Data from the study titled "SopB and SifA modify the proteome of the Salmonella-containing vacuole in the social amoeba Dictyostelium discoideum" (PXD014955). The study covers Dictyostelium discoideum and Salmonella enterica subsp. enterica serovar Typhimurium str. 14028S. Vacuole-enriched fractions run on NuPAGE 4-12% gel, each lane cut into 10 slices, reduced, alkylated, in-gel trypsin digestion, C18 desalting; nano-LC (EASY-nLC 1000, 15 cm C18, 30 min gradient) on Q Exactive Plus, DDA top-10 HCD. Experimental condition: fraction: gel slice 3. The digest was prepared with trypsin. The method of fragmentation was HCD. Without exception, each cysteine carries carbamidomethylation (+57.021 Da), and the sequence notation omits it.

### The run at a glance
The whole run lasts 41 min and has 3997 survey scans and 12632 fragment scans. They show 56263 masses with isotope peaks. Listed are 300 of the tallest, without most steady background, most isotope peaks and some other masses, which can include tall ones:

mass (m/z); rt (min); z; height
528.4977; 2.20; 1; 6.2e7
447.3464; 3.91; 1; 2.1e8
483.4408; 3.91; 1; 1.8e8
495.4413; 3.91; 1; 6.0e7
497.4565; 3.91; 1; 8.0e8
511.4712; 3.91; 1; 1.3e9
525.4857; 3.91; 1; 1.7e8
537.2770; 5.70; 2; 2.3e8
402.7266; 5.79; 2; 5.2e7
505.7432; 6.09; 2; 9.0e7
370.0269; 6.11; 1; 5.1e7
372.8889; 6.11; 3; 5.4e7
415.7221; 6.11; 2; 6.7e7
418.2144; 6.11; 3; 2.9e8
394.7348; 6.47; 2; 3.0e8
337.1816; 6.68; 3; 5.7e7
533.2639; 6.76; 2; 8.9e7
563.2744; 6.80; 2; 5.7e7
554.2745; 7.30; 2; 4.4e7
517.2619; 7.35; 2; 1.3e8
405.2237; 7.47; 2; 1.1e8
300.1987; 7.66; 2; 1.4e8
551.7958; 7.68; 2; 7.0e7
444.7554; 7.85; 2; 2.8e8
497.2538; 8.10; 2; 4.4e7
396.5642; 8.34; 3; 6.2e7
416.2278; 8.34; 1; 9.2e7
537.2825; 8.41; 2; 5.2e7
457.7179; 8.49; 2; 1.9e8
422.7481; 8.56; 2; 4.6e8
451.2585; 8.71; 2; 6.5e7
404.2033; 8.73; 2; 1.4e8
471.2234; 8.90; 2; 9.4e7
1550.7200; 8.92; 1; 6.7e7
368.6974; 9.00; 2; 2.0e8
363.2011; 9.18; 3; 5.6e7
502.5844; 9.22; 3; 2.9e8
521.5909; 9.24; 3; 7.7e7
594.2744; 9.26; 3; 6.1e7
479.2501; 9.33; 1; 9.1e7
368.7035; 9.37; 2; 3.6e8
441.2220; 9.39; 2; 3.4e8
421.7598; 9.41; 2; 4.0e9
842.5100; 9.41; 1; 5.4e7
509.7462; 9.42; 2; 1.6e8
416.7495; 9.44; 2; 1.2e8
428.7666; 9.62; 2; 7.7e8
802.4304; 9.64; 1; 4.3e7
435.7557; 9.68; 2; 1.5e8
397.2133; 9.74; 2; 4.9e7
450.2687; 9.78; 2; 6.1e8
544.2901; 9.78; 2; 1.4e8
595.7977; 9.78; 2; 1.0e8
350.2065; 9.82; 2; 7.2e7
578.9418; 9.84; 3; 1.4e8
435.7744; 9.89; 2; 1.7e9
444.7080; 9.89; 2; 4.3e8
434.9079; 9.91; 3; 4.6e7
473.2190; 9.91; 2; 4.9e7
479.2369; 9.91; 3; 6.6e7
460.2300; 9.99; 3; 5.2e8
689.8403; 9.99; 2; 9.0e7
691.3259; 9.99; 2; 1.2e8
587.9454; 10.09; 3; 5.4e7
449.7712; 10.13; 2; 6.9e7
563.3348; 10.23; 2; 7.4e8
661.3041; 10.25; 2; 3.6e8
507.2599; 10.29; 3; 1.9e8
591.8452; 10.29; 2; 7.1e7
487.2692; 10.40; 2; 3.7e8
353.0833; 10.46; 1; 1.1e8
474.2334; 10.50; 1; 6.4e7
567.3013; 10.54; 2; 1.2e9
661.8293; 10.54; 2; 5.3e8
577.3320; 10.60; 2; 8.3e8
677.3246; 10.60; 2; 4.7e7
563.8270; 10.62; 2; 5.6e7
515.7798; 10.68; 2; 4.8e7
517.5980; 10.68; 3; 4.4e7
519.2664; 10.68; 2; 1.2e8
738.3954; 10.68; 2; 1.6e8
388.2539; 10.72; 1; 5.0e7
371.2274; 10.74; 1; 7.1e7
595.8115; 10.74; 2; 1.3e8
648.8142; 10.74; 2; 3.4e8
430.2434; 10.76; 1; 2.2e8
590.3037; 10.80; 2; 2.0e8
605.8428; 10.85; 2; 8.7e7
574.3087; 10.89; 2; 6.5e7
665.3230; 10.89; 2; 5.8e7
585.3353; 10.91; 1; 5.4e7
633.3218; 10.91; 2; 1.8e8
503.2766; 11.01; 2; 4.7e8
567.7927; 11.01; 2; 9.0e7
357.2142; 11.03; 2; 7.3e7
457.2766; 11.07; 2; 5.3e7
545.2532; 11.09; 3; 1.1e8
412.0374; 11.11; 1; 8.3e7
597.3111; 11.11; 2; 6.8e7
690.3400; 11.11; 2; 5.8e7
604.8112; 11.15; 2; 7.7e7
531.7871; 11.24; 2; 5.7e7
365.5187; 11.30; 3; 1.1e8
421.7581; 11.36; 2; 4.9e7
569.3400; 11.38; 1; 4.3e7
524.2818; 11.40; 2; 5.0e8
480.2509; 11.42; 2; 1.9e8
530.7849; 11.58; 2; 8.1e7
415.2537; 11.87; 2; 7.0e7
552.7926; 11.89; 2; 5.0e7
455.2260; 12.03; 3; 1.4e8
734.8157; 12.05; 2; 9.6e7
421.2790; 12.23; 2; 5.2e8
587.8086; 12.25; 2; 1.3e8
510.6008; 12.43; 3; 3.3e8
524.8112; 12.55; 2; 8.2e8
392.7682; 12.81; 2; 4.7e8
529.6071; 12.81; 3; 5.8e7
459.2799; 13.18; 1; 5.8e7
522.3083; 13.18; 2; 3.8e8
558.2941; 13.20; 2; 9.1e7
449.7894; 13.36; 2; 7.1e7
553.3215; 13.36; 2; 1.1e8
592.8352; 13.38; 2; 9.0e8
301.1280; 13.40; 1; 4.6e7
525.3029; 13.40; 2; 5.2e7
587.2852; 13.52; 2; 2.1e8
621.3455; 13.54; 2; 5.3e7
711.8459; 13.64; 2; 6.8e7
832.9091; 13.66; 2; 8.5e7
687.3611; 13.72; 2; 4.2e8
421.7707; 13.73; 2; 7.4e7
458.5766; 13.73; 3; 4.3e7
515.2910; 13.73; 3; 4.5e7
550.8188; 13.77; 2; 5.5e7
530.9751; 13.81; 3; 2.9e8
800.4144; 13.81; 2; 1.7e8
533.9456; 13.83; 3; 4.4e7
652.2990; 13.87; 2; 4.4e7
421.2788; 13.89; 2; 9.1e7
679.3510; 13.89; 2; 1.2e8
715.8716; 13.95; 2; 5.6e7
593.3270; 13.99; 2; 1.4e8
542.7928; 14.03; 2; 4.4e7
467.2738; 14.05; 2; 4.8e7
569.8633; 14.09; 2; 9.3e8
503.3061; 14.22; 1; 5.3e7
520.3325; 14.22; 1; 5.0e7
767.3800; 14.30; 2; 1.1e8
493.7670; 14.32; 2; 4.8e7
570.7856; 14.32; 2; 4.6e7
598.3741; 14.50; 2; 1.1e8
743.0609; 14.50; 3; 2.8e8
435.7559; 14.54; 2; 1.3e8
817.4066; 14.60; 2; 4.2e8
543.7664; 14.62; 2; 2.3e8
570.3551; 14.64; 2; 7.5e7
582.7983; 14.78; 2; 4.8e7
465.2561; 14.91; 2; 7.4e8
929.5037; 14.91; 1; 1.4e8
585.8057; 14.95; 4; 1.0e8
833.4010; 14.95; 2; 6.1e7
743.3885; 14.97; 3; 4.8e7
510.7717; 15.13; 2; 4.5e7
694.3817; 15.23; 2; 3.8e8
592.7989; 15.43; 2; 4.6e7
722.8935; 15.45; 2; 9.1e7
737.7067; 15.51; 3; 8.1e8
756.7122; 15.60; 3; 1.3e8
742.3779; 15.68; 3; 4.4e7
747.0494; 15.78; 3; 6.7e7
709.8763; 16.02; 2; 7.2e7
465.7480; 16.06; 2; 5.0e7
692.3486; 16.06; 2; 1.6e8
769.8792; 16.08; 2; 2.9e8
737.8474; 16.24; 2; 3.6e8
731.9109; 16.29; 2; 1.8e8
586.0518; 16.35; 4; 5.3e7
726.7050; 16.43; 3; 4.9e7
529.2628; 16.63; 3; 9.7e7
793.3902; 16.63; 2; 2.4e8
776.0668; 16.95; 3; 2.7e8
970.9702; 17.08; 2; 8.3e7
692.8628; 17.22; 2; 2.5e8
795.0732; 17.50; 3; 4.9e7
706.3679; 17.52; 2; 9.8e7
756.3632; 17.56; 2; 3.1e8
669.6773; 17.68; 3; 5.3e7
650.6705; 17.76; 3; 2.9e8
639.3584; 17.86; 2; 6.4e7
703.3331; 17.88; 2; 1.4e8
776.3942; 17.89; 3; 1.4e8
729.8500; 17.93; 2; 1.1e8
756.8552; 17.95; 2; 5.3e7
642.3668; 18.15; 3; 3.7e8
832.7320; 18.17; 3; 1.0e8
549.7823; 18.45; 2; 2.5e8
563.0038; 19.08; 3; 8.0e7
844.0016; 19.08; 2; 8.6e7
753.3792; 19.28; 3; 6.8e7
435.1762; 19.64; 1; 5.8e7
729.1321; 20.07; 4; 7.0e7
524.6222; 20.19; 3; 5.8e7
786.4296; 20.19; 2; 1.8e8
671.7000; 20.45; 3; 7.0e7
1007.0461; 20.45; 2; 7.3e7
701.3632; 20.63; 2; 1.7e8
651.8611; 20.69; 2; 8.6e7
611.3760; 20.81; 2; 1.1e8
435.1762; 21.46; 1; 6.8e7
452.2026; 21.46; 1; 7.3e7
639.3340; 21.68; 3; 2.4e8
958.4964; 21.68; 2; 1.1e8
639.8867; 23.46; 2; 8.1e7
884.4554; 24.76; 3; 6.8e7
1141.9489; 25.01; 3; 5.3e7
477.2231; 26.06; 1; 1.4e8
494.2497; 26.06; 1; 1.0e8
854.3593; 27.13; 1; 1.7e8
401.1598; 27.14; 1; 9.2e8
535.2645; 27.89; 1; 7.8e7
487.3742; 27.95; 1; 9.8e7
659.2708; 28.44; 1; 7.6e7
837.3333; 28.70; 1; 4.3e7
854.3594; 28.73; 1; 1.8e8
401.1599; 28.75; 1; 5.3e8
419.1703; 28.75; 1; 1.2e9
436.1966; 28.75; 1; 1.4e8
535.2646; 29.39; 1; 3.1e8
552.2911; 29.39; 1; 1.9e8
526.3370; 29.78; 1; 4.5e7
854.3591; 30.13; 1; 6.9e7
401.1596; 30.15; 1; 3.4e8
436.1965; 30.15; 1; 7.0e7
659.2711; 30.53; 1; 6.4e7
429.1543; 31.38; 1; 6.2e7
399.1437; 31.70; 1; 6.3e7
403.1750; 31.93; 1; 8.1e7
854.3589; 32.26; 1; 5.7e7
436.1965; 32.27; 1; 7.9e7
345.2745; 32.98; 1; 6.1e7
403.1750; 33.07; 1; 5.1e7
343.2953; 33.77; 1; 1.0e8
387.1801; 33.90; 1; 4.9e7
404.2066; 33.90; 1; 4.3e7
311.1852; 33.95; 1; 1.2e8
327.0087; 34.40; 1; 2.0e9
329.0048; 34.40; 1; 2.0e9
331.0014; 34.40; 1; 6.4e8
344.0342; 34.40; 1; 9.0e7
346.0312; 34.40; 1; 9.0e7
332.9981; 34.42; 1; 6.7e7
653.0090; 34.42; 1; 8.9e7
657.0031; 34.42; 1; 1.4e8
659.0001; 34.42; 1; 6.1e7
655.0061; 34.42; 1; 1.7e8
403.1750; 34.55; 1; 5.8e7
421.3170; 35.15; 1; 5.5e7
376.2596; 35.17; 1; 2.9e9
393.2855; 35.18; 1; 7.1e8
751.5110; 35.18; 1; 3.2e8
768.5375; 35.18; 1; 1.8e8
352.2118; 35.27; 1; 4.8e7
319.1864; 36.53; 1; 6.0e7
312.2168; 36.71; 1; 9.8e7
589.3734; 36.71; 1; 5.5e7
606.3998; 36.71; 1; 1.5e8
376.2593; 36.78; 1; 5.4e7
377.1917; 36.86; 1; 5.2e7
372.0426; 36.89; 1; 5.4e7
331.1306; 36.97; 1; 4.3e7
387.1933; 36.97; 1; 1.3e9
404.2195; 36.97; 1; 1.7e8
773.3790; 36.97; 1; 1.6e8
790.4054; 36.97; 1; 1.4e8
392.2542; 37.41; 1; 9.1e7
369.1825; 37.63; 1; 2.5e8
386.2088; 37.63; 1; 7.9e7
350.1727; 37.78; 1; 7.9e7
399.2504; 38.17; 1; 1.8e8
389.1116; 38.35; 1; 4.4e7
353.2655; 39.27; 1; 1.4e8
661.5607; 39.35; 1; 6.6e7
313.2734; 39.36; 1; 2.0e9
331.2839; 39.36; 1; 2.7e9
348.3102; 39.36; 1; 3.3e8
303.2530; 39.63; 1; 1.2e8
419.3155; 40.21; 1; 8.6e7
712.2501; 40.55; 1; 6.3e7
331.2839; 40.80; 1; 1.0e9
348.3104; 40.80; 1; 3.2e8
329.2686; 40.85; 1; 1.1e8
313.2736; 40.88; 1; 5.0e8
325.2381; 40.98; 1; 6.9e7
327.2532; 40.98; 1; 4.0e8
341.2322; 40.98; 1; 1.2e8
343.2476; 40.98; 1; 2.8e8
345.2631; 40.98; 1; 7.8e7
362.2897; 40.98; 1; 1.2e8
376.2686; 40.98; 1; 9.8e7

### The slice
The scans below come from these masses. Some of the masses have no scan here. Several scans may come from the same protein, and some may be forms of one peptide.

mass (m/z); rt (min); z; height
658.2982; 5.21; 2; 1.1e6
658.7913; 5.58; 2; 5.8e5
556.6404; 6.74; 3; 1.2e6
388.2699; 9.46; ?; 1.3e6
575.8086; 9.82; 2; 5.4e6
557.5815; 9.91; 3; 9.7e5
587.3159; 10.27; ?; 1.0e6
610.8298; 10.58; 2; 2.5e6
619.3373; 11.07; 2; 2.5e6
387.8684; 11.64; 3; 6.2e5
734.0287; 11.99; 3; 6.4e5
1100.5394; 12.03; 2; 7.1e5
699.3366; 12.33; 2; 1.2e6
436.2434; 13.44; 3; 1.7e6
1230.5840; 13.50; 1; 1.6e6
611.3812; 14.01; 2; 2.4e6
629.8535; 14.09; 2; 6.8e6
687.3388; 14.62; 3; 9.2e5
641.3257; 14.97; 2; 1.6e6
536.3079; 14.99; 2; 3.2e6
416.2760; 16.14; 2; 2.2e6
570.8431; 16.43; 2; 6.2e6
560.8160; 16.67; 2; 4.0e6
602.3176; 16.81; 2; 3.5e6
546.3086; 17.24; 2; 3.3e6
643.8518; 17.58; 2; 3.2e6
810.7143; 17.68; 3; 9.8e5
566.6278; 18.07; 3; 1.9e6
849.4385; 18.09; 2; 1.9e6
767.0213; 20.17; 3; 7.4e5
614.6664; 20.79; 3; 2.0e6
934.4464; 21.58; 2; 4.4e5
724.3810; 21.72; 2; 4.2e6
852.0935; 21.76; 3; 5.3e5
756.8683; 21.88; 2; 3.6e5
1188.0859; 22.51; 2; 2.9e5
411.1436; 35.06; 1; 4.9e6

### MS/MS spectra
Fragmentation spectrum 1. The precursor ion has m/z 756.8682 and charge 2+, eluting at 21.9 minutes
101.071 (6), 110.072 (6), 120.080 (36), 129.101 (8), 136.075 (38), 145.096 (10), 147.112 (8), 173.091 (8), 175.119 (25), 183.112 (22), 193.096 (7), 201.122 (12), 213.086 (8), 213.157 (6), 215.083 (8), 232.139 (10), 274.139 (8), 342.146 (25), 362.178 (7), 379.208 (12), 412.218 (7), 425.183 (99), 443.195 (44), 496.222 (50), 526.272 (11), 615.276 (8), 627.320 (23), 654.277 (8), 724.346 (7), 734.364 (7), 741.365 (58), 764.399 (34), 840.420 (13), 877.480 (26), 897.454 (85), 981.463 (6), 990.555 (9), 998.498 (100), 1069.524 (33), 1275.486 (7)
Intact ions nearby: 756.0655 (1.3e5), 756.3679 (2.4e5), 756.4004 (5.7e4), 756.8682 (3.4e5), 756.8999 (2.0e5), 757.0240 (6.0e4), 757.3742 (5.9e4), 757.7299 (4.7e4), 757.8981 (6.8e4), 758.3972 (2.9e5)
Assignment: unknown

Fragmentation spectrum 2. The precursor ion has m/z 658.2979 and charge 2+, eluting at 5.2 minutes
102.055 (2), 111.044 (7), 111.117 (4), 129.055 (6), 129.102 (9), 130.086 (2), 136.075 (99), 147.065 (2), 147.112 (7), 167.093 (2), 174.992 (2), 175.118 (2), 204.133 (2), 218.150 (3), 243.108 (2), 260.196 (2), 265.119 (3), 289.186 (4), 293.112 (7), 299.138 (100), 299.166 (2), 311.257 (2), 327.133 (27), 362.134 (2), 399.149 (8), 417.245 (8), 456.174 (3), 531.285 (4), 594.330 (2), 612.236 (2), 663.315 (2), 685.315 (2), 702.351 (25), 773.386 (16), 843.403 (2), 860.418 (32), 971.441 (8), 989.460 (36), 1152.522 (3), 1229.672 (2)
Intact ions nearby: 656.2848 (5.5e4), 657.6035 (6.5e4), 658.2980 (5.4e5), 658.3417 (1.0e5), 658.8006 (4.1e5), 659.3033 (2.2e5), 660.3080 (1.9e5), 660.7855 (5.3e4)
Assignment: YYESAGNNGAAAK
Confidence in the match: 0.99
Fragment annotation: a2 at 299.138; immonium Y at 136.075; y11 at 989.460; y10 at 860.418; b2 at 327.133; y8 at 702.351; y9 at 773.386; y1-H2O at 129.102; y11-H2O at 971.441; y5 at 417.245; y1 at 147.112; internal YE at 293.112; y6 at 531.285; y3 at 289.186; internal YE-CO at 265.119; y2 at 218.150; y12 at 1152.522; b3 at 456.174; y1-NH3 at 130.086; immonium E at 102.055; internal AGN at 243.108

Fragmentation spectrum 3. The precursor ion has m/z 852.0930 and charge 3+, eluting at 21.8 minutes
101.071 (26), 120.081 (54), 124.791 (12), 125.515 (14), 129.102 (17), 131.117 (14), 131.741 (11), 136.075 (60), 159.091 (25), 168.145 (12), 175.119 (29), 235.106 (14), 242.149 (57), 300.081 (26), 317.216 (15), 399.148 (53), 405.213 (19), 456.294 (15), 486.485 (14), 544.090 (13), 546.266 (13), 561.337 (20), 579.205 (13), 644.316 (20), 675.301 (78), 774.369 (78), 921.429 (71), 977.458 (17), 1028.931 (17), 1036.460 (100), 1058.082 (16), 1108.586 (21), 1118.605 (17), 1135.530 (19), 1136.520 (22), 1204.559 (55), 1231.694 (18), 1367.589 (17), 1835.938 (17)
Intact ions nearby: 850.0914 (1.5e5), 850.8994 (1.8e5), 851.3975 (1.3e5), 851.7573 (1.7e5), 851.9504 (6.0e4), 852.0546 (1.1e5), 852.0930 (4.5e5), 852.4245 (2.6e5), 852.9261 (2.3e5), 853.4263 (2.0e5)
Assignment: LQYLALHYSESLVDFVEQNER at M+1
Confidence in the match: 0.90
Fragment annotation: y8 at 1036.460; y6 at 774.369; y5 at 675.301; y7 at 921.429; immonium Y at 136.075; b2 at 242.149; immonium F at 120.081; y1 at 175.119; immonium Q at 101.071; b11-H2O++ at 644.316; b3 at 405.213; y9 at 1135.530; y4 at 546.266

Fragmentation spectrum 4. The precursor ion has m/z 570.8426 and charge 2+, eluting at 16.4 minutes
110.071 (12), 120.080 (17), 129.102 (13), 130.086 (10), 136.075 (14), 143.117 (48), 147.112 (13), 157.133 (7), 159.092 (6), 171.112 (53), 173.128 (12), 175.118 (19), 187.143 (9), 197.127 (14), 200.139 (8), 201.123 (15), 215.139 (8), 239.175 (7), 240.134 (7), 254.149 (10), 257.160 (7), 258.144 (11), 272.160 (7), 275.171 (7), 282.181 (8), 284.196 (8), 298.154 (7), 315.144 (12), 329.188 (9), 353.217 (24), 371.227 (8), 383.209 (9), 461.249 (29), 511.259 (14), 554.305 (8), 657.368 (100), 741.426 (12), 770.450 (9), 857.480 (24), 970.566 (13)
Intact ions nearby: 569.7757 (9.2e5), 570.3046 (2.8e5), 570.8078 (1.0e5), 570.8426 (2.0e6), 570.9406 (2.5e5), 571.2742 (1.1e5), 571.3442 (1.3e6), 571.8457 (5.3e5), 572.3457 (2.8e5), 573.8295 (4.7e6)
Assignment: VALSIPVWQK
Confidence in the match: 0.99
Fragment annotation: y5 at 657.368; b2 at 171.112; a2 at 143.117; y3 at 461.249; b4-H2O at 353.217; y7 at 857.480; internal LS at 201.123; internal PV at 197.127; y8 at 970.566; y1-H2O at 129.102; y1 at 147.112; internal WQ at 315.144; internal LS-CO at 173.128; y2-NH3 at 258.144; y1-NH3 at 130.086; internal ALS-H2O at 254.149; internal PVW at 383.209; y5++ at 329.188; y6 at 770.450; b4 at 371.227; b3 at 284.196; y2 at 275.171; internal ALS at 272.160; y2-H2O at 257.160; immonium W at 159.092

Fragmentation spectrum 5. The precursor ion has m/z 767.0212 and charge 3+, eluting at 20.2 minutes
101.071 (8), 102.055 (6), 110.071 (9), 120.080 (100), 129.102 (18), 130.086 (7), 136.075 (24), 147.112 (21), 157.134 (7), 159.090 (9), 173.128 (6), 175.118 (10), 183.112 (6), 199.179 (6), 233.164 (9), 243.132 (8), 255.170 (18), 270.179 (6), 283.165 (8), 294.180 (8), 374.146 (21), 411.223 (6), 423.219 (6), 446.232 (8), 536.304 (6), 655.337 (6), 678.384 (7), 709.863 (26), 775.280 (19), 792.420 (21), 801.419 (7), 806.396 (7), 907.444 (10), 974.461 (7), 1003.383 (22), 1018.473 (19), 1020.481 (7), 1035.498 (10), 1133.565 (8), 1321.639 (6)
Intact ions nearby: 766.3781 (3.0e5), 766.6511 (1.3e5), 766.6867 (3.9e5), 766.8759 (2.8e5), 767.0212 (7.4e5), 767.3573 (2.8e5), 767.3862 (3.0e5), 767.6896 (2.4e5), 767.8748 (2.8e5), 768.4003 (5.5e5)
Assignment: unidentified

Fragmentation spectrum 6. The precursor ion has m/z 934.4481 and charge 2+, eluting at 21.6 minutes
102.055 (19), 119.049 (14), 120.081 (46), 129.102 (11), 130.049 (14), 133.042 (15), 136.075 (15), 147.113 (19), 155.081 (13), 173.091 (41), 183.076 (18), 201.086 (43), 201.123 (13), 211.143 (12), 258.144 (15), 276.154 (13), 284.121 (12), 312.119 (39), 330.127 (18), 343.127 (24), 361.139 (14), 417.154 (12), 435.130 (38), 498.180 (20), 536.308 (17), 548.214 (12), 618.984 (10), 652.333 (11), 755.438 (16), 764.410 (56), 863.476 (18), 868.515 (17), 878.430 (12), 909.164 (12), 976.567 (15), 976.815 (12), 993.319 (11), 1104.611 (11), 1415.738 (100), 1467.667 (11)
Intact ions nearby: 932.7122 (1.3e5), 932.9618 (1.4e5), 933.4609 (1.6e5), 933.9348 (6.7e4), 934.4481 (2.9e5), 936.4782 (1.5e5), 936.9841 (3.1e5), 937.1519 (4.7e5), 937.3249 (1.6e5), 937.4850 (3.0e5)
Assignment: EAEADCSQLVLDFLEK at M+1
Confidence in the match: 0.99
Fragment annotation: y6 at 764.410; immonium F at 120.081; b2 at 201.086; a2 at 173.091; b3-H2O at 312.119; b5-H2O at 498.180; a1 at 102.055; y1 at 147.113; y7 at 863.476; b2-H2O at 183.076; b3 at 330.127; y4 at 536.308; y2-H2O at 258.144; immonium C(cam) at 133.042; y8 at 976.567; y2 at 276.154; y9 at 1104.611; y1-H2O at 129.102

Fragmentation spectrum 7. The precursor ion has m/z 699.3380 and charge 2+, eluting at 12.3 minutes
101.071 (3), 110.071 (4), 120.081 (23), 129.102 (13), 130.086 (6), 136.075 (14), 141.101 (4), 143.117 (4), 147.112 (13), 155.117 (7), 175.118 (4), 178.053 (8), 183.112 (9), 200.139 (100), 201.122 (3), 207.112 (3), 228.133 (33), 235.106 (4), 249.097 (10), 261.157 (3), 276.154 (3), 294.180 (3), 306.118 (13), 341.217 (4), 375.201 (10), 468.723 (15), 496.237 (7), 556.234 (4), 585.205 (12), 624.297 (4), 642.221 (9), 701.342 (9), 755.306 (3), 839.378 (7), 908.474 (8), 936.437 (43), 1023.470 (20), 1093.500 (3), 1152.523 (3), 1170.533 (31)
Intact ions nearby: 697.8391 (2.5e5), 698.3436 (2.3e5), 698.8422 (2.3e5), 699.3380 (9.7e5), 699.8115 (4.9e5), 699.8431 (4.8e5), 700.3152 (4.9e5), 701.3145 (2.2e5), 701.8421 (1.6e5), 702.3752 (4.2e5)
Assignment: NIFSPSQQDSFK
Confidence in the match: 0.99
Fragment annotation: a2 at 200.139; y8 at 936.437; b2 at 228.133; y10 at 1170.533; immonium F at 120.081; y9 at 1023.470; y8++ at 468.723; y1 at 147.112; y1-H2O at 129.102; b3 at 375.201; y7 at 839.378; y4 at 496.237; y1-NH3 at 130.086; internal FS at 235.106; internal PSQQD at 556.234; y5 at 624.297; internal FS-CO at 207.112; y10-H2O at 1152.523; y2 at 294.180; internal IF at 261.157; immonium Q at 101.071

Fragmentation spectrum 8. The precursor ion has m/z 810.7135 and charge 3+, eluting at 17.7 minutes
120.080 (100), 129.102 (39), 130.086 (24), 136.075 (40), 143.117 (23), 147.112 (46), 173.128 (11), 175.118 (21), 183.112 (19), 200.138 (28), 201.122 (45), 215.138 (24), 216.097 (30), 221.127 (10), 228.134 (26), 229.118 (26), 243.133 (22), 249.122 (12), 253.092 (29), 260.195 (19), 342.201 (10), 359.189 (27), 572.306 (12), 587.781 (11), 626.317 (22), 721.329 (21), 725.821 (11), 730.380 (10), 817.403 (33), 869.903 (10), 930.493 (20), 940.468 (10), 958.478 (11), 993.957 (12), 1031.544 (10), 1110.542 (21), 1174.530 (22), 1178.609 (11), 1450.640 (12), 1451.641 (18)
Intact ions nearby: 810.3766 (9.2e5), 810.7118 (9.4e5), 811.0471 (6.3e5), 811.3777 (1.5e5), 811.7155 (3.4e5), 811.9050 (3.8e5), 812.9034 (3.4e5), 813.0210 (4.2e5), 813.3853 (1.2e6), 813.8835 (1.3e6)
Assignment: LDNTTFSSIFESM[Oxidation]NSLHDNLK at M+1
Confidence in the match: 0.85
Fragment annotation: immonium F at 120.080; y1 at 147.112; a2 at 201.122; y1-H2O at 129.102; b2 at 229.118; y1-NH3 at 130.086; y10 at 1174.530; y5 at 626.317; y10-CH4SO at 1110.542; y2 at 260.195; y12 iso1 at 1451.641; y12 at 1450.640; y12++ at 725.821; y10++ at 587.781; y8 at 940.468

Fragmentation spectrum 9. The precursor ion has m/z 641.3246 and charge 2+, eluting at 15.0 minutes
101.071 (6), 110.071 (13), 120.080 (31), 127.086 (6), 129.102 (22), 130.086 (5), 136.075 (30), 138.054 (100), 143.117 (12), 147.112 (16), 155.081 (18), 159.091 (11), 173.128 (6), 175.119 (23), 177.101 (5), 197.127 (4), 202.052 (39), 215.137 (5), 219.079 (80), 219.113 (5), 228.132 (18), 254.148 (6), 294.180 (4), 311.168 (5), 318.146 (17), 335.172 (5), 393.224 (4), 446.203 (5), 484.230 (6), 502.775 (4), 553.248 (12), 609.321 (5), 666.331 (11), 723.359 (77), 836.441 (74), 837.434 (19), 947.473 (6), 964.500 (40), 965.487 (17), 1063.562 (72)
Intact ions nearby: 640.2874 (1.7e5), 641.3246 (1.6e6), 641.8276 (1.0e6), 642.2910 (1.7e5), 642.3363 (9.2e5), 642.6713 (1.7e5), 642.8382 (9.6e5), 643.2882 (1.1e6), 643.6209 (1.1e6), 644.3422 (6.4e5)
Assignment: AM[Oxidation]VQLGLCAFR
Confidence in the match: 0.99
Fragment annotation: b2 at 219.079; y6 at 723.359; y7 at 836.441; y9 at 1063.562; y8 at 964.500; immonium F at 120.080; y1 at 175.119; internal VQ at 228.132; b2-CH4SO at 155.081; b3 at 318.146; y4 at 553.248; y5 at 666.331; y8-NH3 at 947.473; immonium Q at 101.071; b3-CH4SO at 254.148; b4 at 446.203; internal AF at 219.113; precursor-CH4SO++ at 609.321; y3 at 393.224

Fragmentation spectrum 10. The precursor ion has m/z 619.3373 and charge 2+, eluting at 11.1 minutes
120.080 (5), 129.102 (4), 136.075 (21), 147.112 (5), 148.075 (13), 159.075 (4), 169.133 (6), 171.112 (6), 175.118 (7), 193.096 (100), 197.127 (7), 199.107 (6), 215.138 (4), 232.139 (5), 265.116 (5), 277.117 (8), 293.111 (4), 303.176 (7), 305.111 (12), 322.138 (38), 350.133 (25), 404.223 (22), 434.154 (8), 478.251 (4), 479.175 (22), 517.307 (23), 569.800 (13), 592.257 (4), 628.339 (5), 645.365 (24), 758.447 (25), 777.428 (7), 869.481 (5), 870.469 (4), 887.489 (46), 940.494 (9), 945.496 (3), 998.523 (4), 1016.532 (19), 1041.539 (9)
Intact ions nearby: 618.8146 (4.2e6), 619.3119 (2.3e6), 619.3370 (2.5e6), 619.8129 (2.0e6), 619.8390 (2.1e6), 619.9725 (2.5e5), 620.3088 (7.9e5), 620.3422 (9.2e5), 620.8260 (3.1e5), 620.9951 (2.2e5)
Assignment: VPTYSLVETTK
Confidence in the match: 0.90
Fragment annotation: immonium Y at 136.075; y10++ at 569.800; y9 at 1041.539; y8 at 940.494; b2 at 197.127; y7 at 777.428; a2 at 169.133; y1 at 147.112; y1-H2O at 129.102; y4 at 478.251

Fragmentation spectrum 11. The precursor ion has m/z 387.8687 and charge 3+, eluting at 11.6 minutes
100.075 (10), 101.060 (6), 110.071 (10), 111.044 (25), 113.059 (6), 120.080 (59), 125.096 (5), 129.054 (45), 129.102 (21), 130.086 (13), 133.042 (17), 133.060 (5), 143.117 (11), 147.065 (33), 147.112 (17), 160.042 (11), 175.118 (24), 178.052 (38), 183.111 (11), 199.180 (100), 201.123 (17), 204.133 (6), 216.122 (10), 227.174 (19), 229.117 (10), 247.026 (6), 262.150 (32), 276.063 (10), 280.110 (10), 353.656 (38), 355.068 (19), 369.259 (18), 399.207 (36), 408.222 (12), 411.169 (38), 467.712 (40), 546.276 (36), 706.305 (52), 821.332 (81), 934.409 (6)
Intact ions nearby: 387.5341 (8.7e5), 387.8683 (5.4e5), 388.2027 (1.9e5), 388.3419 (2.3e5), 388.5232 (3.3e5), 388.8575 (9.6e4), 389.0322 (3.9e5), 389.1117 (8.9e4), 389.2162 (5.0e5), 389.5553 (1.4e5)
Assignment: LLLDCFHSR at M+1
Confidence in the match: 0.99
Fragment annotation: a2 at 199.180; y6 at 821.332; immonium F at 120.080; y5 at 706.305; y7++ at 467.712; y5++ at 353.656; y6++ at 411.169; y3 at 399.207; y4 at 546.276; y2 at 262.150; y1 at 175.118; b2 at 227.174; immonium C(cam) at 133.042; internal LD-CO at 201.123; immonium H at 110.071; internal LD at 229.117; internal DC at 276.063; y7 at 934.409

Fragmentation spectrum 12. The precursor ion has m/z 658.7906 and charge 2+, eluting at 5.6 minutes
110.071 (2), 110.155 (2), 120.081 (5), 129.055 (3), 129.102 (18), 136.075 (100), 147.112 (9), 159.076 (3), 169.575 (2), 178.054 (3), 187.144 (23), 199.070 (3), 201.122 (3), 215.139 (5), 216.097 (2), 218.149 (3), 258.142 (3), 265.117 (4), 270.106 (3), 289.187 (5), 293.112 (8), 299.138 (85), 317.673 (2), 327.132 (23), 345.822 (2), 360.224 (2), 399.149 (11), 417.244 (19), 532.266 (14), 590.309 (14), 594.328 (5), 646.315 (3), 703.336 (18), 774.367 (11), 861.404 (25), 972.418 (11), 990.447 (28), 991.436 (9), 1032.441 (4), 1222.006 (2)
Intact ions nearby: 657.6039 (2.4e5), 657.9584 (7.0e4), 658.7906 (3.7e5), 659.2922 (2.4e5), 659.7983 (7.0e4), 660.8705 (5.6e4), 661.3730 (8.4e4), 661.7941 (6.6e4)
Against scan 2, this peptide measures about 0.99 Da heavier. The peaks in common include that scan's b2, y1, y2, y3 and y5. Moved by the same mass: scan 2's y6 to 532.266, y8 to 703.336, y9 to 774.367, y10 to 861.404, y11 to 990.447.
Assignment: YYESAGNN[Deamidated]GAAAK
Confidence in the match: 0.98
Fragment annotation: immonium Y at 136.075; a2 at 299.138; y11 at 990.447; y10 at 861.404; b2 at 327.132; y5 at 417.244; y1-H2O at 129.102; y8 at 703.336; y6 at 532.266; y9 at 774.367; y1 at 147.112; internal YE at 293.112; y3 at 289.187; internal YE-CO at 265.117; y7 at 646.315; internal SA at 159.076; y2 at 218.149; y2-NH3 at 201.122; internal SAG at 216.097; y4 at 360.224

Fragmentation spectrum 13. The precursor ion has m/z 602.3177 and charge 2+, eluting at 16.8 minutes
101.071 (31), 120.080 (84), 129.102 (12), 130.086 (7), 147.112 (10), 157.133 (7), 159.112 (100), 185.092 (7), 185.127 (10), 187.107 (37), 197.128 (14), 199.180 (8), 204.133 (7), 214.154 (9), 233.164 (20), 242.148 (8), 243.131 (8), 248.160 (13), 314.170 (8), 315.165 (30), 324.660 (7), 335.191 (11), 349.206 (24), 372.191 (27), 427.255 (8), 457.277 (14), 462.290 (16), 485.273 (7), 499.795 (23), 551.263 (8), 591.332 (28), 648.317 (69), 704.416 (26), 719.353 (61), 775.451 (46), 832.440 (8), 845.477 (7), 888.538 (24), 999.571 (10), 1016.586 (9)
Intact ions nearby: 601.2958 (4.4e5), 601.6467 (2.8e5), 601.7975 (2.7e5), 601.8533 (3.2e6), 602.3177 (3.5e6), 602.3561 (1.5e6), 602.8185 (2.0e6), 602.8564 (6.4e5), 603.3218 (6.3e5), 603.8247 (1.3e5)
Assignment: [Gln->pyro-Glu]-QIFIAPSETSK
Confidence in the match: 0.98
Fragment annotation: immonium F at 120.080; y6 at 648.317; y7 at 719.353; immonium Q at 101.071; b3 at 372.191; a4 at 457.277; a2 at 197.128; y1-H2O at 129.102; y3 at 335.191; y1 at 147.112; y8 at 832.440; y5 at 551.263; b4 at 485.273; y1-NH3 at 130.086; y6++ at 324.660
Apparently also in the isolation window: SVQLAIEITTK (2+), giving b2 at 187.107; y2 at 248.160; b3 at 315.165; y3 at 349.206; y4 at 462.290; y5 at 591.332; y6 at 704.416; y7 at 775.451; y8 at 888.538

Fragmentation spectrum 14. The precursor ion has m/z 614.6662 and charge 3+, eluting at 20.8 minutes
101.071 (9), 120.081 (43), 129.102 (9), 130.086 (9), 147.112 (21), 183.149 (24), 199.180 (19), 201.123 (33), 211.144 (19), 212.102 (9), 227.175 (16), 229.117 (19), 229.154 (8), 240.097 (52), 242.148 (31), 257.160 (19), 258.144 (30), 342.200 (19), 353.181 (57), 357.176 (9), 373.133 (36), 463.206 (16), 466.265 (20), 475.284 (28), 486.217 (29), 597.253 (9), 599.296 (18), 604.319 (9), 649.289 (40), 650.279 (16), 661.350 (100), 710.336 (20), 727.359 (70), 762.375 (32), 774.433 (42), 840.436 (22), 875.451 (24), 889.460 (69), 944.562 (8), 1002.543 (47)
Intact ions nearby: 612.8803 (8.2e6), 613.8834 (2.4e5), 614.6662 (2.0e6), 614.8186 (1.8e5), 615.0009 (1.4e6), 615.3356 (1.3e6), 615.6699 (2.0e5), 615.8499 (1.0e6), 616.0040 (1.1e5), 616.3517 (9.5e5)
Assignment: LQDEQIILDLGESLQK
Confidence in the match: 0.99
Fragment annotation: y6 at 661.350; b6 at 727.359; y8 at 889.460; y9 at 1002.543; y7 at 774.433; internal QDE at 373.133; internal SL at 201.123; b2 at 242.148; y2-NH3 at 258.144; b4 at 486.217; y4 at 475.284; b7 at 840.436; y1 at 147.112; b6-NH3 at 710.336; y2-H2O at 257.160; internal LD at 229.117; internal ILD at 342.200; internal II-CO at 199.180; internal II at 227.175; immonium Q at 101.071; y1-NH3 at 130.086; b5-NH3 at 597.253; b3 at 357.176; y1-H2O at 129.102

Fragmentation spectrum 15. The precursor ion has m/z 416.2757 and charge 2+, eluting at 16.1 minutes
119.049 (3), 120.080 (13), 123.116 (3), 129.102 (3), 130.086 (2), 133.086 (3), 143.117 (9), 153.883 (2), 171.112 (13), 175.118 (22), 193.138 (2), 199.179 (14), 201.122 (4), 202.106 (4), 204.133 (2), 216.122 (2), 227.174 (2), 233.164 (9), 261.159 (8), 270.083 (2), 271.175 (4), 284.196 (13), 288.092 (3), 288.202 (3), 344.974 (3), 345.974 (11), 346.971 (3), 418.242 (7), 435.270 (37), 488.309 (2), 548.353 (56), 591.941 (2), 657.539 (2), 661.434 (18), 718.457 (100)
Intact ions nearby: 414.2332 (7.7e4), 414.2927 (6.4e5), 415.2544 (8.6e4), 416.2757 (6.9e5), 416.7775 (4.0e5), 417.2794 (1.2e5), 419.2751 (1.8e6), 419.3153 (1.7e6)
Assignment: IGIIFIR
Confidence in the match: 0.99
Fragment annotation: y6 at 718.457; y4 at 548.353; y3 at 435.270; y1 at 175.118; y5 at 661.434; internal II-CO at 199.179; b2 at 171.112; immonium F at 120.080; b3 at 284.196; internal IF-CO at 233.164; a2 at 143.117; internal IF at 261.159; y3-NH3 at 418.242; y2-NH3 at 271.175; y2 at 288.202; internal II at 227.174

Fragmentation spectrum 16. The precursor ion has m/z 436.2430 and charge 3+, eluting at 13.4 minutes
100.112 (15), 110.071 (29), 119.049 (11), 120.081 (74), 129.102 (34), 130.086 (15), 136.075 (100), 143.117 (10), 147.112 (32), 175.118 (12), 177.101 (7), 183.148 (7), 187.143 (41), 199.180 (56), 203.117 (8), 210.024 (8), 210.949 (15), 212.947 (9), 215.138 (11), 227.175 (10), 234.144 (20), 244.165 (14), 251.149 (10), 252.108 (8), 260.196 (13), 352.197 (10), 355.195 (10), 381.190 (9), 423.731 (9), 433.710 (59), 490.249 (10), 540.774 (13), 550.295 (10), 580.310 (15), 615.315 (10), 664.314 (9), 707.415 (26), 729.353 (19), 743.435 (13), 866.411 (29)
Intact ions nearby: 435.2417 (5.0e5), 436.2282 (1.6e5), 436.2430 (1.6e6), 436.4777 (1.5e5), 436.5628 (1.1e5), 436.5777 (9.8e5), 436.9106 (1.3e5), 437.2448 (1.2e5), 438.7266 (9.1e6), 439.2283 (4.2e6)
Assignment: LITIHNSFFSK
Confidence in the match: 0.99
Fragment annotation: immonium F at 120.081; y7++ at 433.710; a2 at 199.180; internal IT-CO at 187.143; y1-H2O at 129.102; y1 at 147.112; immonium H at 110.071; y7 at 866.411; y2 at 234.144; y6 at 729.353; y1-NH3 at 130.086; y9++ at 540.774; internal IT at 215.138; internal TIH at 352.197; y5 at 615.315; internal IH at 251.149; b2 at 227.175; y8++ at 490.249; internal HN at 252.108

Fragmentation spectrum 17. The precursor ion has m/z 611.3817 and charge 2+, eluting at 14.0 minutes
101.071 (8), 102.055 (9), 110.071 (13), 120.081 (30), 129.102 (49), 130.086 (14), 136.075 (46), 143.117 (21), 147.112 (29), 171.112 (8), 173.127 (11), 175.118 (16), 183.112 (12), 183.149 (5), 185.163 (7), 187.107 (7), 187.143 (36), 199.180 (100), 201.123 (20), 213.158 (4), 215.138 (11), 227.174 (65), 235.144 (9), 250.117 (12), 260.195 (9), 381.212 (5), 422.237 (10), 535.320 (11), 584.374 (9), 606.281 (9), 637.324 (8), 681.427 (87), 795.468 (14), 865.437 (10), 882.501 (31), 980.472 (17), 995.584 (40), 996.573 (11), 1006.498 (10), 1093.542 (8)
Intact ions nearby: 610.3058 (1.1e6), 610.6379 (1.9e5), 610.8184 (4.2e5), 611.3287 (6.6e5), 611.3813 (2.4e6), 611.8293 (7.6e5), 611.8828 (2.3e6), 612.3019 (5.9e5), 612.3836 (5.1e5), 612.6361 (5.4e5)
Assignment: IIISNPPNIIK
Confidence in the match: 0.99
Fragment annotation: a2 at 199.180; y6 at 681.427; b2 at 227.174; y1-H2O at 129.102; y9 at 995.584; y8 at 882.501; y1 at 147.112; internal IS at 201.123; y1-NH3 at 130.086; y7 at 795.468; internal IS-H2O at 183.112; internal PPNII at 535.320; internal IS-CO at 173.127; internal PPNI at 422.237; y2 at 260.195; y5 at 584.374

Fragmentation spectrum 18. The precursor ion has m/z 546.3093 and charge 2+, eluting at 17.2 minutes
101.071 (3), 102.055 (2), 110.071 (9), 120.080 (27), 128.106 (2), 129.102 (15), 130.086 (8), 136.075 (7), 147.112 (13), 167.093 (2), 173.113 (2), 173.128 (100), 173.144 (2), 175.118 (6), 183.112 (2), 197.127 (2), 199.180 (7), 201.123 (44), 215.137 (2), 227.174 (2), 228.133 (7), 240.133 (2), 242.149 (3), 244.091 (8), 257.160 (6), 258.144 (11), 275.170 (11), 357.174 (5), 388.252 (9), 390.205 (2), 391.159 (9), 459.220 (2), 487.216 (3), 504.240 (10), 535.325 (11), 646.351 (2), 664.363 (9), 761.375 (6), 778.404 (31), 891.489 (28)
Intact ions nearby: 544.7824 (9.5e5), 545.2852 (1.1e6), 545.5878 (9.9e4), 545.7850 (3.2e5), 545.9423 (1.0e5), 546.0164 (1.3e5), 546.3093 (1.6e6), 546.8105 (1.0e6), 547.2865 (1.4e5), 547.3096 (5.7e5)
Assignment: SLLNEFLQK
Confidence in the match: 0.99
Fragment annotation: a2 at 173.128; b2 at 201.123; y6 at 778.404; y7 at 891.489; immonium F at 120.080; y1-H2O at 129.102; y1 at 147.112; y2-NH3 at 258.144; y4 at 535.325; y2 at 275.170; internal LNEF at 504.240; y5 at 664.363; internal NEF at 391.159; y3 at 388.252; y1-NH3 at 130.086; internal NE at 244.091; internal LL-CO at 199.180; internal LN at 228.133; y2-H2O at 257.160; y6-NH3 at 761.375; internal LNE at 357.174; internal LQ at 242.149; immonium Q at 101.071; b2-H2O at 183.112; y5-H2O at 646.351; internal LL at 227.174; immonium E at 102.055

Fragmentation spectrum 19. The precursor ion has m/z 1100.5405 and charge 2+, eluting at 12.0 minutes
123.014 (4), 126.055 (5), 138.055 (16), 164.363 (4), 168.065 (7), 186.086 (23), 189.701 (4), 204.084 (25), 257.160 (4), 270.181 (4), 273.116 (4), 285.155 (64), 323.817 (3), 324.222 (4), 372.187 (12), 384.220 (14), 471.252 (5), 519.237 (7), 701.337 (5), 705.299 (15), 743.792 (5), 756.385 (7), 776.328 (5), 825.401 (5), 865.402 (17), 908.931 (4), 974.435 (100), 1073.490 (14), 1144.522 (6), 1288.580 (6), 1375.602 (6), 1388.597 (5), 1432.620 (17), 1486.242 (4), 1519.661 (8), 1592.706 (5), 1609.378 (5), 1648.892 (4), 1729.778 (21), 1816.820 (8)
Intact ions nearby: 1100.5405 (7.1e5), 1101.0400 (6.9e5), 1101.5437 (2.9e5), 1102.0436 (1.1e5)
Assignment: NAVVSPLSGSGSAVPTAGEGEGEK
Confidence in the match: 0.90
Fragment annotation: y10 at 974.435; b3 at 285.155; b2 at 186.086; y19 at 1729.778; y16 at 1432.620; y19++ at 865.402; y7 at 705.299; y11 at 1073.490; b4 at 384.220; y20 at 1816.820; y17 at 1519.661; y5 at 519.237; y14 at 1288.580; y15 at 1375.602; y12 at 1144.522; b5 at 471.252; y8 at 776.328; y20++ at 908.931; a3 at 257.160; internal AVV at 270.181

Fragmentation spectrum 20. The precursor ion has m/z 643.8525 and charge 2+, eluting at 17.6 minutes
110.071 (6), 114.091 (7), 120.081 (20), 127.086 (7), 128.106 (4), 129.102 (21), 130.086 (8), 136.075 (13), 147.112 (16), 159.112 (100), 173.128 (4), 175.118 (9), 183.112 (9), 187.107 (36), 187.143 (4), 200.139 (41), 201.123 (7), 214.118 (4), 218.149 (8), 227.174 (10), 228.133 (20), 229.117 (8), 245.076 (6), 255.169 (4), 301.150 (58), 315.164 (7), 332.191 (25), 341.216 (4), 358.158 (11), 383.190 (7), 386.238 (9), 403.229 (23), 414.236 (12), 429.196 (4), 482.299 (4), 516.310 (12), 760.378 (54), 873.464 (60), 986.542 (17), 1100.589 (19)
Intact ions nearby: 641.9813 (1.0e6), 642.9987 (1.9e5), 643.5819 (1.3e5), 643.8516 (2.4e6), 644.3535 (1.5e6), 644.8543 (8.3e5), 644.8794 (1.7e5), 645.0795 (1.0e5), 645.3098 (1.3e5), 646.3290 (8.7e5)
Assignment: SVNLLDELANAK
Confidence in the match: 0.99
Fragment annotation: a2 at 159.112; y8 at 873.464; b3 at 301.150; y7 at 760.378; y2-H2O at 200.139; b2 at 187.107; y3 at 332.191; y4 at 403.229; y1-H2O at 129.102; internal NL at 228.133; y10 at 1100.589; y9 at 986.542; y1 at 147.112; b4 at 414.236; y5 at 516.310; internal LDE at 358.158; internal LL at 227.174; a4 at 386.238; y2 at 218.149; y1-NH3 at 130.086; internal LD at 229.117; y3-NH3 at 315.164; y2-NH3 at 201.123; internal DE at 245.076; internal DELA at 429.196; internal NLL at 341.216; internal VN at 214.118

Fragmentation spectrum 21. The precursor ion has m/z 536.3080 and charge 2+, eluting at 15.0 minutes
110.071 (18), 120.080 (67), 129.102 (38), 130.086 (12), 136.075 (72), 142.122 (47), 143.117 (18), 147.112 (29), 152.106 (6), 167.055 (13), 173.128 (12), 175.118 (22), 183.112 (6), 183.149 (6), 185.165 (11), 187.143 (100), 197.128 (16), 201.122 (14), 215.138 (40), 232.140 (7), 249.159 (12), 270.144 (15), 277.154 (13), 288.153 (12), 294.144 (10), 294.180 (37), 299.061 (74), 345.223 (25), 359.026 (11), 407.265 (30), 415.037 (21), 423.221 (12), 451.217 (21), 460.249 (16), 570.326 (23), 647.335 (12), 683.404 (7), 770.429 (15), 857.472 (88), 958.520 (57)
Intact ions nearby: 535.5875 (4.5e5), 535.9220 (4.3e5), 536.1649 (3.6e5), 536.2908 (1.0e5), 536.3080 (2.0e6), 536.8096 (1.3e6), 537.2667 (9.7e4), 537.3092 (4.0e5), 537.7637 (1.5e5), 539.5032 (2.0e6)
Assignment: ITSSLYLFK
Confidence in the match: 0.99
Fragment annotation: a2 at 187.143; y7 at 857.472; immonium Y at 136.075; immonium F at 120.080; y8 at 958.520; b2 at 215.138; y1-H2O at 129.102; y2 at 294.180; y3 at 407.265; y1 at 147.112; y4 at 570.326; internal SSLY at 451.217; b2-H2O at 197.128; internal SSL-H2O at 270.144; internal SL at 201.122; y2-NH3 at 277.154; y1-NH3 at 130.086; internal SSL at 288.153; internal SL-CO at 173.128; b6-H2O at 647.335; y5 at 683.404; internal SL-H2O at 183.112

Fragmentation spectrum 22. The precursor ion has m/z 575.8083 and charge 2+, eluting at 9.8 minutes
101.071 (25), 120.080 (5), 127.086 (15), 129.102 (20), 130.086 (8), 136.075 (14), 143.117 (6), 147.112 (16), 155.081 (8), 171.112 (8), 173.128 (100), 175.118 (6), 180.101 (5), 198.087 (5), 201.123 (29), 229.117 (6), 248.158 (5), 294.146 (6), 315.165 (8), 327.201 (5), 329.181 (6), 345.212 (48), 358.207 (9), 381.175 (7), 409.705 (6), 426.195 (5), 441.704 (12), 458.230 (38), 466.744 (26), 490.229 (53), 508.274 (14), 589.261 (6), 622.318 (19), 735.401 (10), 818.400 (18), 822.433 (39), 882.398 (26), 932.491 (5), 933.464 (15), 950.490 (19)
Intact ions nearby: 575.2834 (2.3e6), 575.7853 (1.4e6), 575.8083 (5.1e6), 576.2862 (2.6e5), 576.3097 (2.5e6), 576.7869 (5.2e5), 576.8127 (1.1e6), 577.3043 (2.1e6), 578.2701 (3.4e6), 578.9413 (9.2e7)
Assignment: SLQSINYPTK
Confidence in the match: 0.99
Fragment annotation: a2 at 173.128; y3 at 345.212; y7 at 822.433; b2 at 201.123; y8-H2O++ at 466.744; immonium Q at 101.071; y1-H2O at 129.102; y8 at 950.490; y5 at 622.318; y1 at 147.112; y8-NH3 at 933.464; y4 at 508.274; immonium Y at 136.075; y6 at 735.401; internal SIN at 315.165; y1-NH3 at 130.086; b3 at 329.181; y2 at 248.158; y3-H2O at 327.201

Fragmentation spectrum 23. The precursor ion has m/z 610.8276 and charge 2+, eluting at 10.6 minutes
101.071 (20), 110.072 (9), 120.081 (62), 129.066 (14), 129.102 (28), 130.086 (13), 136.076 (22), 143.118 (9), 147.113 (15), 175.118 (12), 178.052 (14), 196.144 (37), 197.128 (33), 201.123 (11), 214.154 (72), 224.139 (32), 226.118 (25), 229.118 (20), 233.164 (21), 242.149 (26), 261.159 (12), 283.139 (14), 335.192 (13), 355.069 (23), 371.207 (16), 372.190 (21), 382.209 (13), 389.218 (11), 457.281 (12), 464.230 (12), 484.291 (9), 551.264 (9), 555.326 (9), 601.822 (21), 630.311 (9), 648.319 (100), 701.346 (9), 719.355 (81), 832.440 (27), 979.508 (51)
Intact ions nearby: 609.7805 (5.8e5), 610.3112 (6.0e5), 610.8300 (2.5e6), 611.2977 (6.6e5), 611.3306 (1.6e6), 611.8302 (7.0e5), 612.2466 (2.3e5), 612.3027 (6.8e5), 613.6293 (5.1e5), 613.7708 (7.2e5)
Against scan 13, this peptide measures about 17.02 Da heavier. Recurring here: scan 13's y1, y3, y5, y6, y7 and y8. Shifted by that mass: that scan's b3 to 389.218.
Assignment: QIFIAPSETSK
Confidence in the match: 0.99
Fragment annotation: y6 at 648.319; y7 at 719.355; a2 at 214.154; immonium F at 120.081; y9 at 979.508; b2-H2O at 224.139; y1-H2O at 129.102; y8 at 832.440; b2 at 242.149; internal IF-CO at 233.164; precursor-H2O++ at 601.822; b3-NH3 at 372.190; a1 at 101.071; b3-H2O at 371.207; y1 at 147.113; y3 at 335.192; y1-NH3 at 130.086; y4 at 464.230; internal IF at 261.159; b3 at 389.218; y6-H2O at 630.311; y7-H2O at 701.346; b4-H2O at 484.291; b5-H2O at 555.326; y5 at 551.264

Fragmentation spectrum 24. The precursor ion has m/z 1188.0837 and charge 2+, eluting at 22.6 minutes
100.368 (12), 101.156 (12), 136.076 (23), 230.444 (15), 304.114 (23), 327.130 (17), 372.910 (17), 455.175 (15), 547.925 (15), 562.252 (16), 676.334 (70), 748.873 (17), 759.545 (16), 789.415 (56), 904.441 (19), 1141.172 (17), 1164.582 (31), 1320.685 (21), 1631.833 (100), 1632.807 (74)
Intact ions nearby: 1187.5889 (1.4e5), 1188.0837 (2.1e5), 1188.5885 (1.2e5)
Assignment: TDSIYYPVDGVFIDIPSGPYR at M+1
Confidence in the match: 0.90
Fragment annotation: y15 at 1631.833; y6 at 676.334; y7 at 789.415; y10 at 1164.582; b3 at 304.114; immonium Y at 136.076; y12 at 1320.685; y8 at 904.441; internal YY at 327.130; b5-H2O at 562.252

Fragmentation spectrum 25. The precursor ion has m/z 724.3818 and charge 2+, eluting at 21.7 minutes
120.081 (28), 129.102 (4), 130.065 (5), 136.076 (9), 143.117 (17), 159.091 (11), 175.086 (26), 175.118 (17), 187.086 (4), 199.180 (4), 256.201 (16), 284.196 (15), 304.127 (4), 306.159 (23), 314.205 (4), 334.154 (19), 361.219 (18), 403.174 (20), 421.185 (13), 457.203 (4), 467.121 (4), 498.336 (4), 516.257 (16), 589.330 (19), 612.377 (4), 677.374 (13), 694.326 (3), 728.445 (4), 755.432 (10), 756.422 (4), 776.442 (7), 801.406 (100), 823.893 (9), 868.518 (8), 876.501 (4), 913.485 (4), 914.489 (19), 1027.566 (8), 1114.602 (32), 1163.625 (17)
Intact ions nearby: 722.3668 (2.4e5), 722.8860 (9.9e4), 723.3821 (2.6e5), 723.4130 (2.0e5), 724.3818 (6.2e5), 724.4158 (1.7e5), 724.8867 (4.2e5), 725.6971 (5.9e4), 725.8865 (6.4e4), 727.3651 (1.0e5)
Assignment: FWSLIPDIDSVR
Confidence in the match: 0.99
Fragment annotation: y7 at 801.406; y10 at 1114.602; immonium F at 120.081; a2 at 306.159; b3-H2O at 403.174; y5 at 589.330; b2 at 334.154; y8 at 914.489; y3 at 361.219; y1 at 175.118; b4-H2O at 516.257; b3 at 421.185; immonium W at 159.091; y9 at 1027.566; internal SLI at 314.205

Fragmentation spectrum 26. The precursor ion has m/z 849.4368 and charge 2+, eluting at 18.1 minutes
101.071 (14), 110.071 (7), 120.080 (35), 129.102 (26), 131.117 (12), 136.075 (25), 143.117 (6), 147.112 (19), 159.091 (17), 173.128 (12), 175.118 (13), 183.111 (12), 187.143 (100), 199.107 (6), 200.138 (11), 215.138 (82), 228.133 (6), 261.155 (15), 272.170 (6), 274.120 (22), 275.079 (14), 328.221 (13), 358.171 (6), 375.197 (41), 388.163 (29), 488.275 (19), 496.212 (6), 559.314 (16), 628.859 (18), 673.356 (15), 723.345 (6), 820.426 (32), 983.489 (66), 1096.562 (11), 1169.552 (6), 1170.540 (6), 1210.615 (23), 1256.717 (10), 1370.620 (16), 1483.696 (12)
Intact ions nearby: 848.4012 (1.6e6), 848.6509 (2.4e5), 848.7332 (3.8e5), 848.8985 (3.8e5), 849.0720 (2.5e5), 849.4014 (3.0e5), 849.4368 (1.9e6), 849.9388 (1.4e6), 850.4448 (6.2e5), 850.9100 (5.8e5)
Assignment: TILCNIYFNAINNK
Confidence in the match: 0.99
Fragment annotation: a2 at 187.143; b2 at 215.138; y8 at 983.489; y3 at 375.197; immonium F at 120.080; y7 at 820.426; internal LCN at 388.163; y1-H2O at 129.102; immonium Y at 136.075; y10 at 1210.615; internal LC at 274.120; y1 at 147.112; y4 at 488.275; y5 at 559.314; y2 at 261.155; y6 at 673.356; internal CN at 275.079; b3 at 328.221; y9 at 1096.562; internal NI-CO at 200.138; y3-NH3 at 358.171; internal NI at 228.133

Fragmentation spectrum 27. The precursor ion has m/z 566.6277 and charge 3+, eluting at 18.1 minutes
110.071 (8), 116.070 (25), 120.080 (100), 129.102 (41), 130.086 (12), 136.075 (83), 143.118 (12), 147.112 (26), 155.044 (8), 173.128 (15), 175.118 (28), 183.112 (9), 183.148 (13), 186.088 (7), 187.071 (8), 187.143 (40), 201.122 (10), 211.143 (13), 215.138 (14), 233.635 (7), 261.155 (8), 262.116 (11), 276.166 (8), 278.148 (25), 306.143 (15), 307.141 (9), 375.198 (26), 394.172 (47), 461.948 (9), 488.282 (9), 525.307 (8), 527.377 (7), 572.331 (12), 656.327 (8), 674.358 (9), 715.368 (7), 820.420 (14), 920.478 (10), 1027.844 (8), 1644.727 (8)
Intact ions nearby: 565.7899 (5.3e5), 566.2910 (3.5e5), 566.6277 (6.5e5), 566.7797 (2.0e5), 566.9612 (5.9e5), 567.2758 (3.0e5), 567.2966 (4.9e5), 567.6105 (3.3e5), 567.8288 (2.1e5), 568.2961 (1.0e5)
Same neutral mass as scan 26, in a different charge state and at about the same time. Shared peaks include scan 26's b2, y1, y2, y3, y4 and y7.
Assignment: TILCNIYFNAINNK
Confidence in the match: 0.99
Fragment annotation: immonium F at 120.080; immonium Y at 136.075; y1-H2O at 129.102; a2 at 187.143; y3 at 375.198; y1 at 147.112; y7 at 820.420; b2 at 215.138; y1-NH3 at 130.086; internal FN at 262.116; y4 at 488.282; y6-NH3 at 656.327; y2 at 261.155; b6 at 715.368; internal NA at 186.088

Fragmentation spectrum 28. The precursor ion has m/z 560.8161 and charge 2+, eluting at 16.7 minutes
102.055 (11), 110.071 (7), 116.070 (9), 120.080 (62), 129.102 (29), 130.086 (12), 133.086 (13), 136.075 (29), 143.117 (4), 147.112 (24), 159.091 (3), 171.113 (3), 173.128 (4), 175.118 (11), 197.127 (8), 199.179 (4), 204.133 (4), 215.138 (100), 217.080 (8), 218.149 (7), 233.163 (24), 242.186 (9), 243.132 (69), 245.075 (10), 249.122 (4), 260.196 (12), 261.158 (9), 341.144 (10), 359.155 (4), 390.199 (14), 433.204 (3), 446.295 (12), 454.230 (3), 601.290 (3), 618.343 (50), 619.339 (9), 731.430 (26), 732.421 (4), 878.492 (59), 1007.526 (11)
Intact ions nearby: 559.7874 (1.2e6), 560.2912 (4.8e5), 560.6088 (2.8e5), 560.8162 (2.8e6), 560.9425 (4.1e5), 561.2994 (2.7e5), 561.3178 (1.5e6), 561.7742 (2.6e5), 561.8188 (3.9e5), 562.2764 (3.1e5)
Assignment: LEFLGDSVLK
Confidence in the match: 0.99
Fragment annotation: a2 at 215.138; b2 at 243.132; immonium F at 120.080; y8 at 878.492; y6 at 618.343; y1-H2O at 129.102; y7 at 731.430; y1 at 147.112; internal FL-CO at 233.163; b3 at 390.199; y2 at 260.196; y1-NH3 at 130.086; y4 at 446.295; immonium E at 102.055; y9 at 1007.526; internal FL at 261.158; y2-H2O at 242.186; internal LG-CO at 143.117; internal GDSV at 359.155; internal FLGD at 433.204; internal LG at 171.113

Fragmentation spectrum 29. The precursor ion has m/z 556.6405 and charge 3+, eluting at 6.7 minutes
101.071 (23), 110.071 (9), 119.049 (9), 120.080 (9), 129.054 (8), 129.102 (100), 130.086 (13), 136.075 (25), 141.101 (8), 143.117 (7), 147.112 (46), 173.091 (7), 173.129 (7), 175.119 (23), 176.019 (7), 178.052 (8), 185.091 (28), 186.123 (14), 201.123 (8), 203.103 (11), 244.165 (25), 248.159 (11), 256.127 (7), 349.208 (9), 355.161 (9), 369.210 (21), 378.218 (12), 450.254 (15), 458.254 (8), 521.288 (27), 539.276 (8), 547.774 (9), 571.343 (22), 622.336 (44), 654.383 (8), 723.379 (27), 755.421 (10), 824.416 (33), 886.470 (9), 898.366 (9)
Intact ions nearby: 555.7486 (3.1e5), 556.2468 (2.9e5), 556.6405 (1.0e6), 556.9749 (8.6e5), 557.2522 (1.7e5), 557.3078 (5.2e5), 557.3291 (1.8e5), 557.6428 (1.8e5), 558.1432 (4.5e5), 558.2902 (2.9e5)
Assignment: KVETITTATTTATTTK
Confidence in the match: 0.99
Fragment annotation: y1-H2O at 129.102; y1 at 147.112; y6 at 622.336; y5 at 521.288; y7 at 723.379; b5 at 571.343; y4 at 450.254; y1-NH3 at 130.086; b7-H2O++ at 378.218; y2 at 248.159; b7-H2O at 755.421; y3 at 349.208; b6-H2O at 654.383; b4 at 458.254

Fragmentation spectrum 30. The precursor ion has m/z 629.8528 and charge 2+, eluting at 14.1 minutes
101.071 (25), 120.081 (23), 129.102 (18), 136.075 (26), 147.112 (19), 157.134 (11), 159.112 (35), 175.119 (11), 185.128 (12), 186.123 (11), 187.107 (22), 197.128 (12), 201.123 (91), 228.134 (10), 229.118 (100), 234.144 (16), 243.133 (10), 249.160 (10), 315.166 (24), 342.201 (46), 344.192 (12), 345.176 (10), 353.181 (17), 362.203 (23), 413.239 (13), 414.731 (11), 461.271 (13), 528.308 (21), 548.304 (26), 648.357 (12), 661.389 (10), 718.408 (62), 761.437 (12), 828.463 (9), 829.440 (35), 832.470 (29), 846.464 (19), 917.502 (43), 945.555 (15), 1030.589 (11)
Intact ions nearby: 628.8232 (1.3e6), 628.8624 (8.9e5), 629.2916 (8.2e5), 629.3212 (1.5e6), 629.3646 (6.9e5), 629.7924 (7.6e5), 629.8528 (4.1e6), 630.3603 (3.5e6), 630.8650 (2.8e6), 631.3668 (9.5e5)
Assignment: DLLAQGLSVQSK
Confidence in the match: 0.99
Fragment annotation: b2 at 229.118; a2 at 201.123; y7 at 718.408; b3 at 342.201; y9 at 917.502; internal SV-CO at 159.112; y8-NH3 at 829.440; y5 at 548.304; immonium Q at 101.071; internal SVQ at 315.166; y3 at 362.203; internal SV at 187.107; y1 at 147.112; y8 at 846.464; y1-H2O at 129.102; y2 at 234.144; b4 at 413.239; y4 at 461.271; y3-H2O at 344.192; internal LA at 185.128; y10 at 1030.589; y8-H2O++ at 414.731; internal LA-CO at 157.134; internal VQ at 228.134; y6 at 661.389; y3-NH3 at 345.176; y8-H2O at 828.463

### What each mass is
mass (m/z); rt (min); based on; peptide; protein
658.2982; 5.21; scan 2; YYESAGNNGAAAK; eif3C
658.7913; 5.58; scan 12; YYESAGNN[Deamidated]GAAAK; eif3C
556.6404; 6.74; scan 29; KVETITTATTTATTTK; DrnA
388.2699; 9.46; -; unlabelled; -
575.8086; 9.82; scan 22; SLQSINYPTK; eif3C
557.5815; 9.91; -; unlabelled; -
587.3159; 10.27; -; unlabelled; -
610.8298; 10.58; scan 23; QIFIAPSETSK; eif3C
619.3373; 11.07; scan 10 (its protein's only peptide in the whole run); VPTYSLVETTK; Uncharacterized protein (Q55B15) (rests on one peptide)
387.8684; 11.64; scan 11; LLLDCFHSR at M+1; DrnA
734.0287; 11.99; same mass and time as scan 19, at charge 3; NAVVSPLSGSGSAVPTAGEGEGEK; eif3C
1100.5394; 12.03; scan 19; NAVVSPLSGSGSAVPTAGEGEGEK; eif3C
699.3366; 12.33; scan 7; NIFSPSQQDSFK; DrnA
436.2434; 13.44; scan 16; LITIHNSFFSK; DrnA
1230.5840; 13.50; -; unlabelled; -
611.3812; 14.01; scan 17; IIISNPPNIIK; DrnA
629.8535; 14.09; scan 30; DLLAQGLSVQSK; eif3C
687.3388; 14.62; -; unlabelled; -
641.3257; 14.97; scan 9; AM[Oxidation]VQLGLCAFR; eif3C
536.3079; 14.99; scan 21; ITSSLYLFK; DrnA
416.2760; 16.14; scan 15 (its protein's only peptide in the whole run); IGIIFIR; aatB (rests on one peptide)
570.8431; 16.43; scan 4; VALSIPVWQK; eif3C
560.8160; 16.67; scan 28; LEFLGDSVLK; DrnA
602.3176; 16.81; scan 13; [Gln->pyro-Glu]-QIFIAPSETSK; eif3C
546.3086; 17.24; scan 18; SLLNEFLQK; DrnA
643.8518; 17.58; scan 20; SVNLLDELANAK; DrnA
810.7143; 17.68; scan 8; LDNTTFSSIFESM[Oxidation]NSLHDNLK at M+1; DrnA
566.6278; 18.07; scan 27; TILCNIYFNAINNK; eif3C
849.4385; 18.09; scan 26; TILCNIYFNAINNK; eif3C
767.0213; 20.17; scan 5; unlabelled; -
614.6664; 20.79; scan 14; LQDEQIILDLGESLQK; eif3C
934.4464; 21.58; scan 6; EAEADCSQLVLDFLEK at M+1; DrnA
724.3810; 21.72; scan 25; FWSLIPDIDSVR; eif3C
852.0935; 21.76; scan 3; LQYLALHYSESLVDFVEQNER at M+1; eif3C
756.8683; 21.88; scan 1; unlabelled; -
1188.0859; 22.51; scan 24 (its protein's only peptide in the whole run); TDSIYYPVDGVFIDIPSGPYR at M+1; Uncharacterized protein (Q55B15) (rests on one peptide)
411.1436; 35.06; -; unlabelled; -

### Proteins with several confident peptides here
- Scans 2, 3, 4, 9, 12, 13, 14, 19, 22, 23, 25, 26, 27 and 30: 11 peptides of Eukaryotic translation initiation factor 3 subunit C (eif3C, Q54X97). These scans cover residues 294-317, 380-389, 443-452, 458-486, 539-552, 583-593, 613-624, 693-703, 730-741 and 816-836 of its 936 residues.
- Scans 6, 7, 8, 11, 16, 17, 18, 20, 21, 28 and 29: 11 peptides of Putative RNaseIII (DrnA, Q95ZG5). These scans cover residues 7-15, 58-73, 357-377, 454-465, 514-529, 574-584, 649-659, 750-758, 928-946 and 1154-1165 of its 1203 residues.
- Scans 10 and 24: 2 peptides of Uncharacterized protein (DDB_G0271480, Q55B15). These scans cover residues 418-428 and 459-479 of its 1215 residues.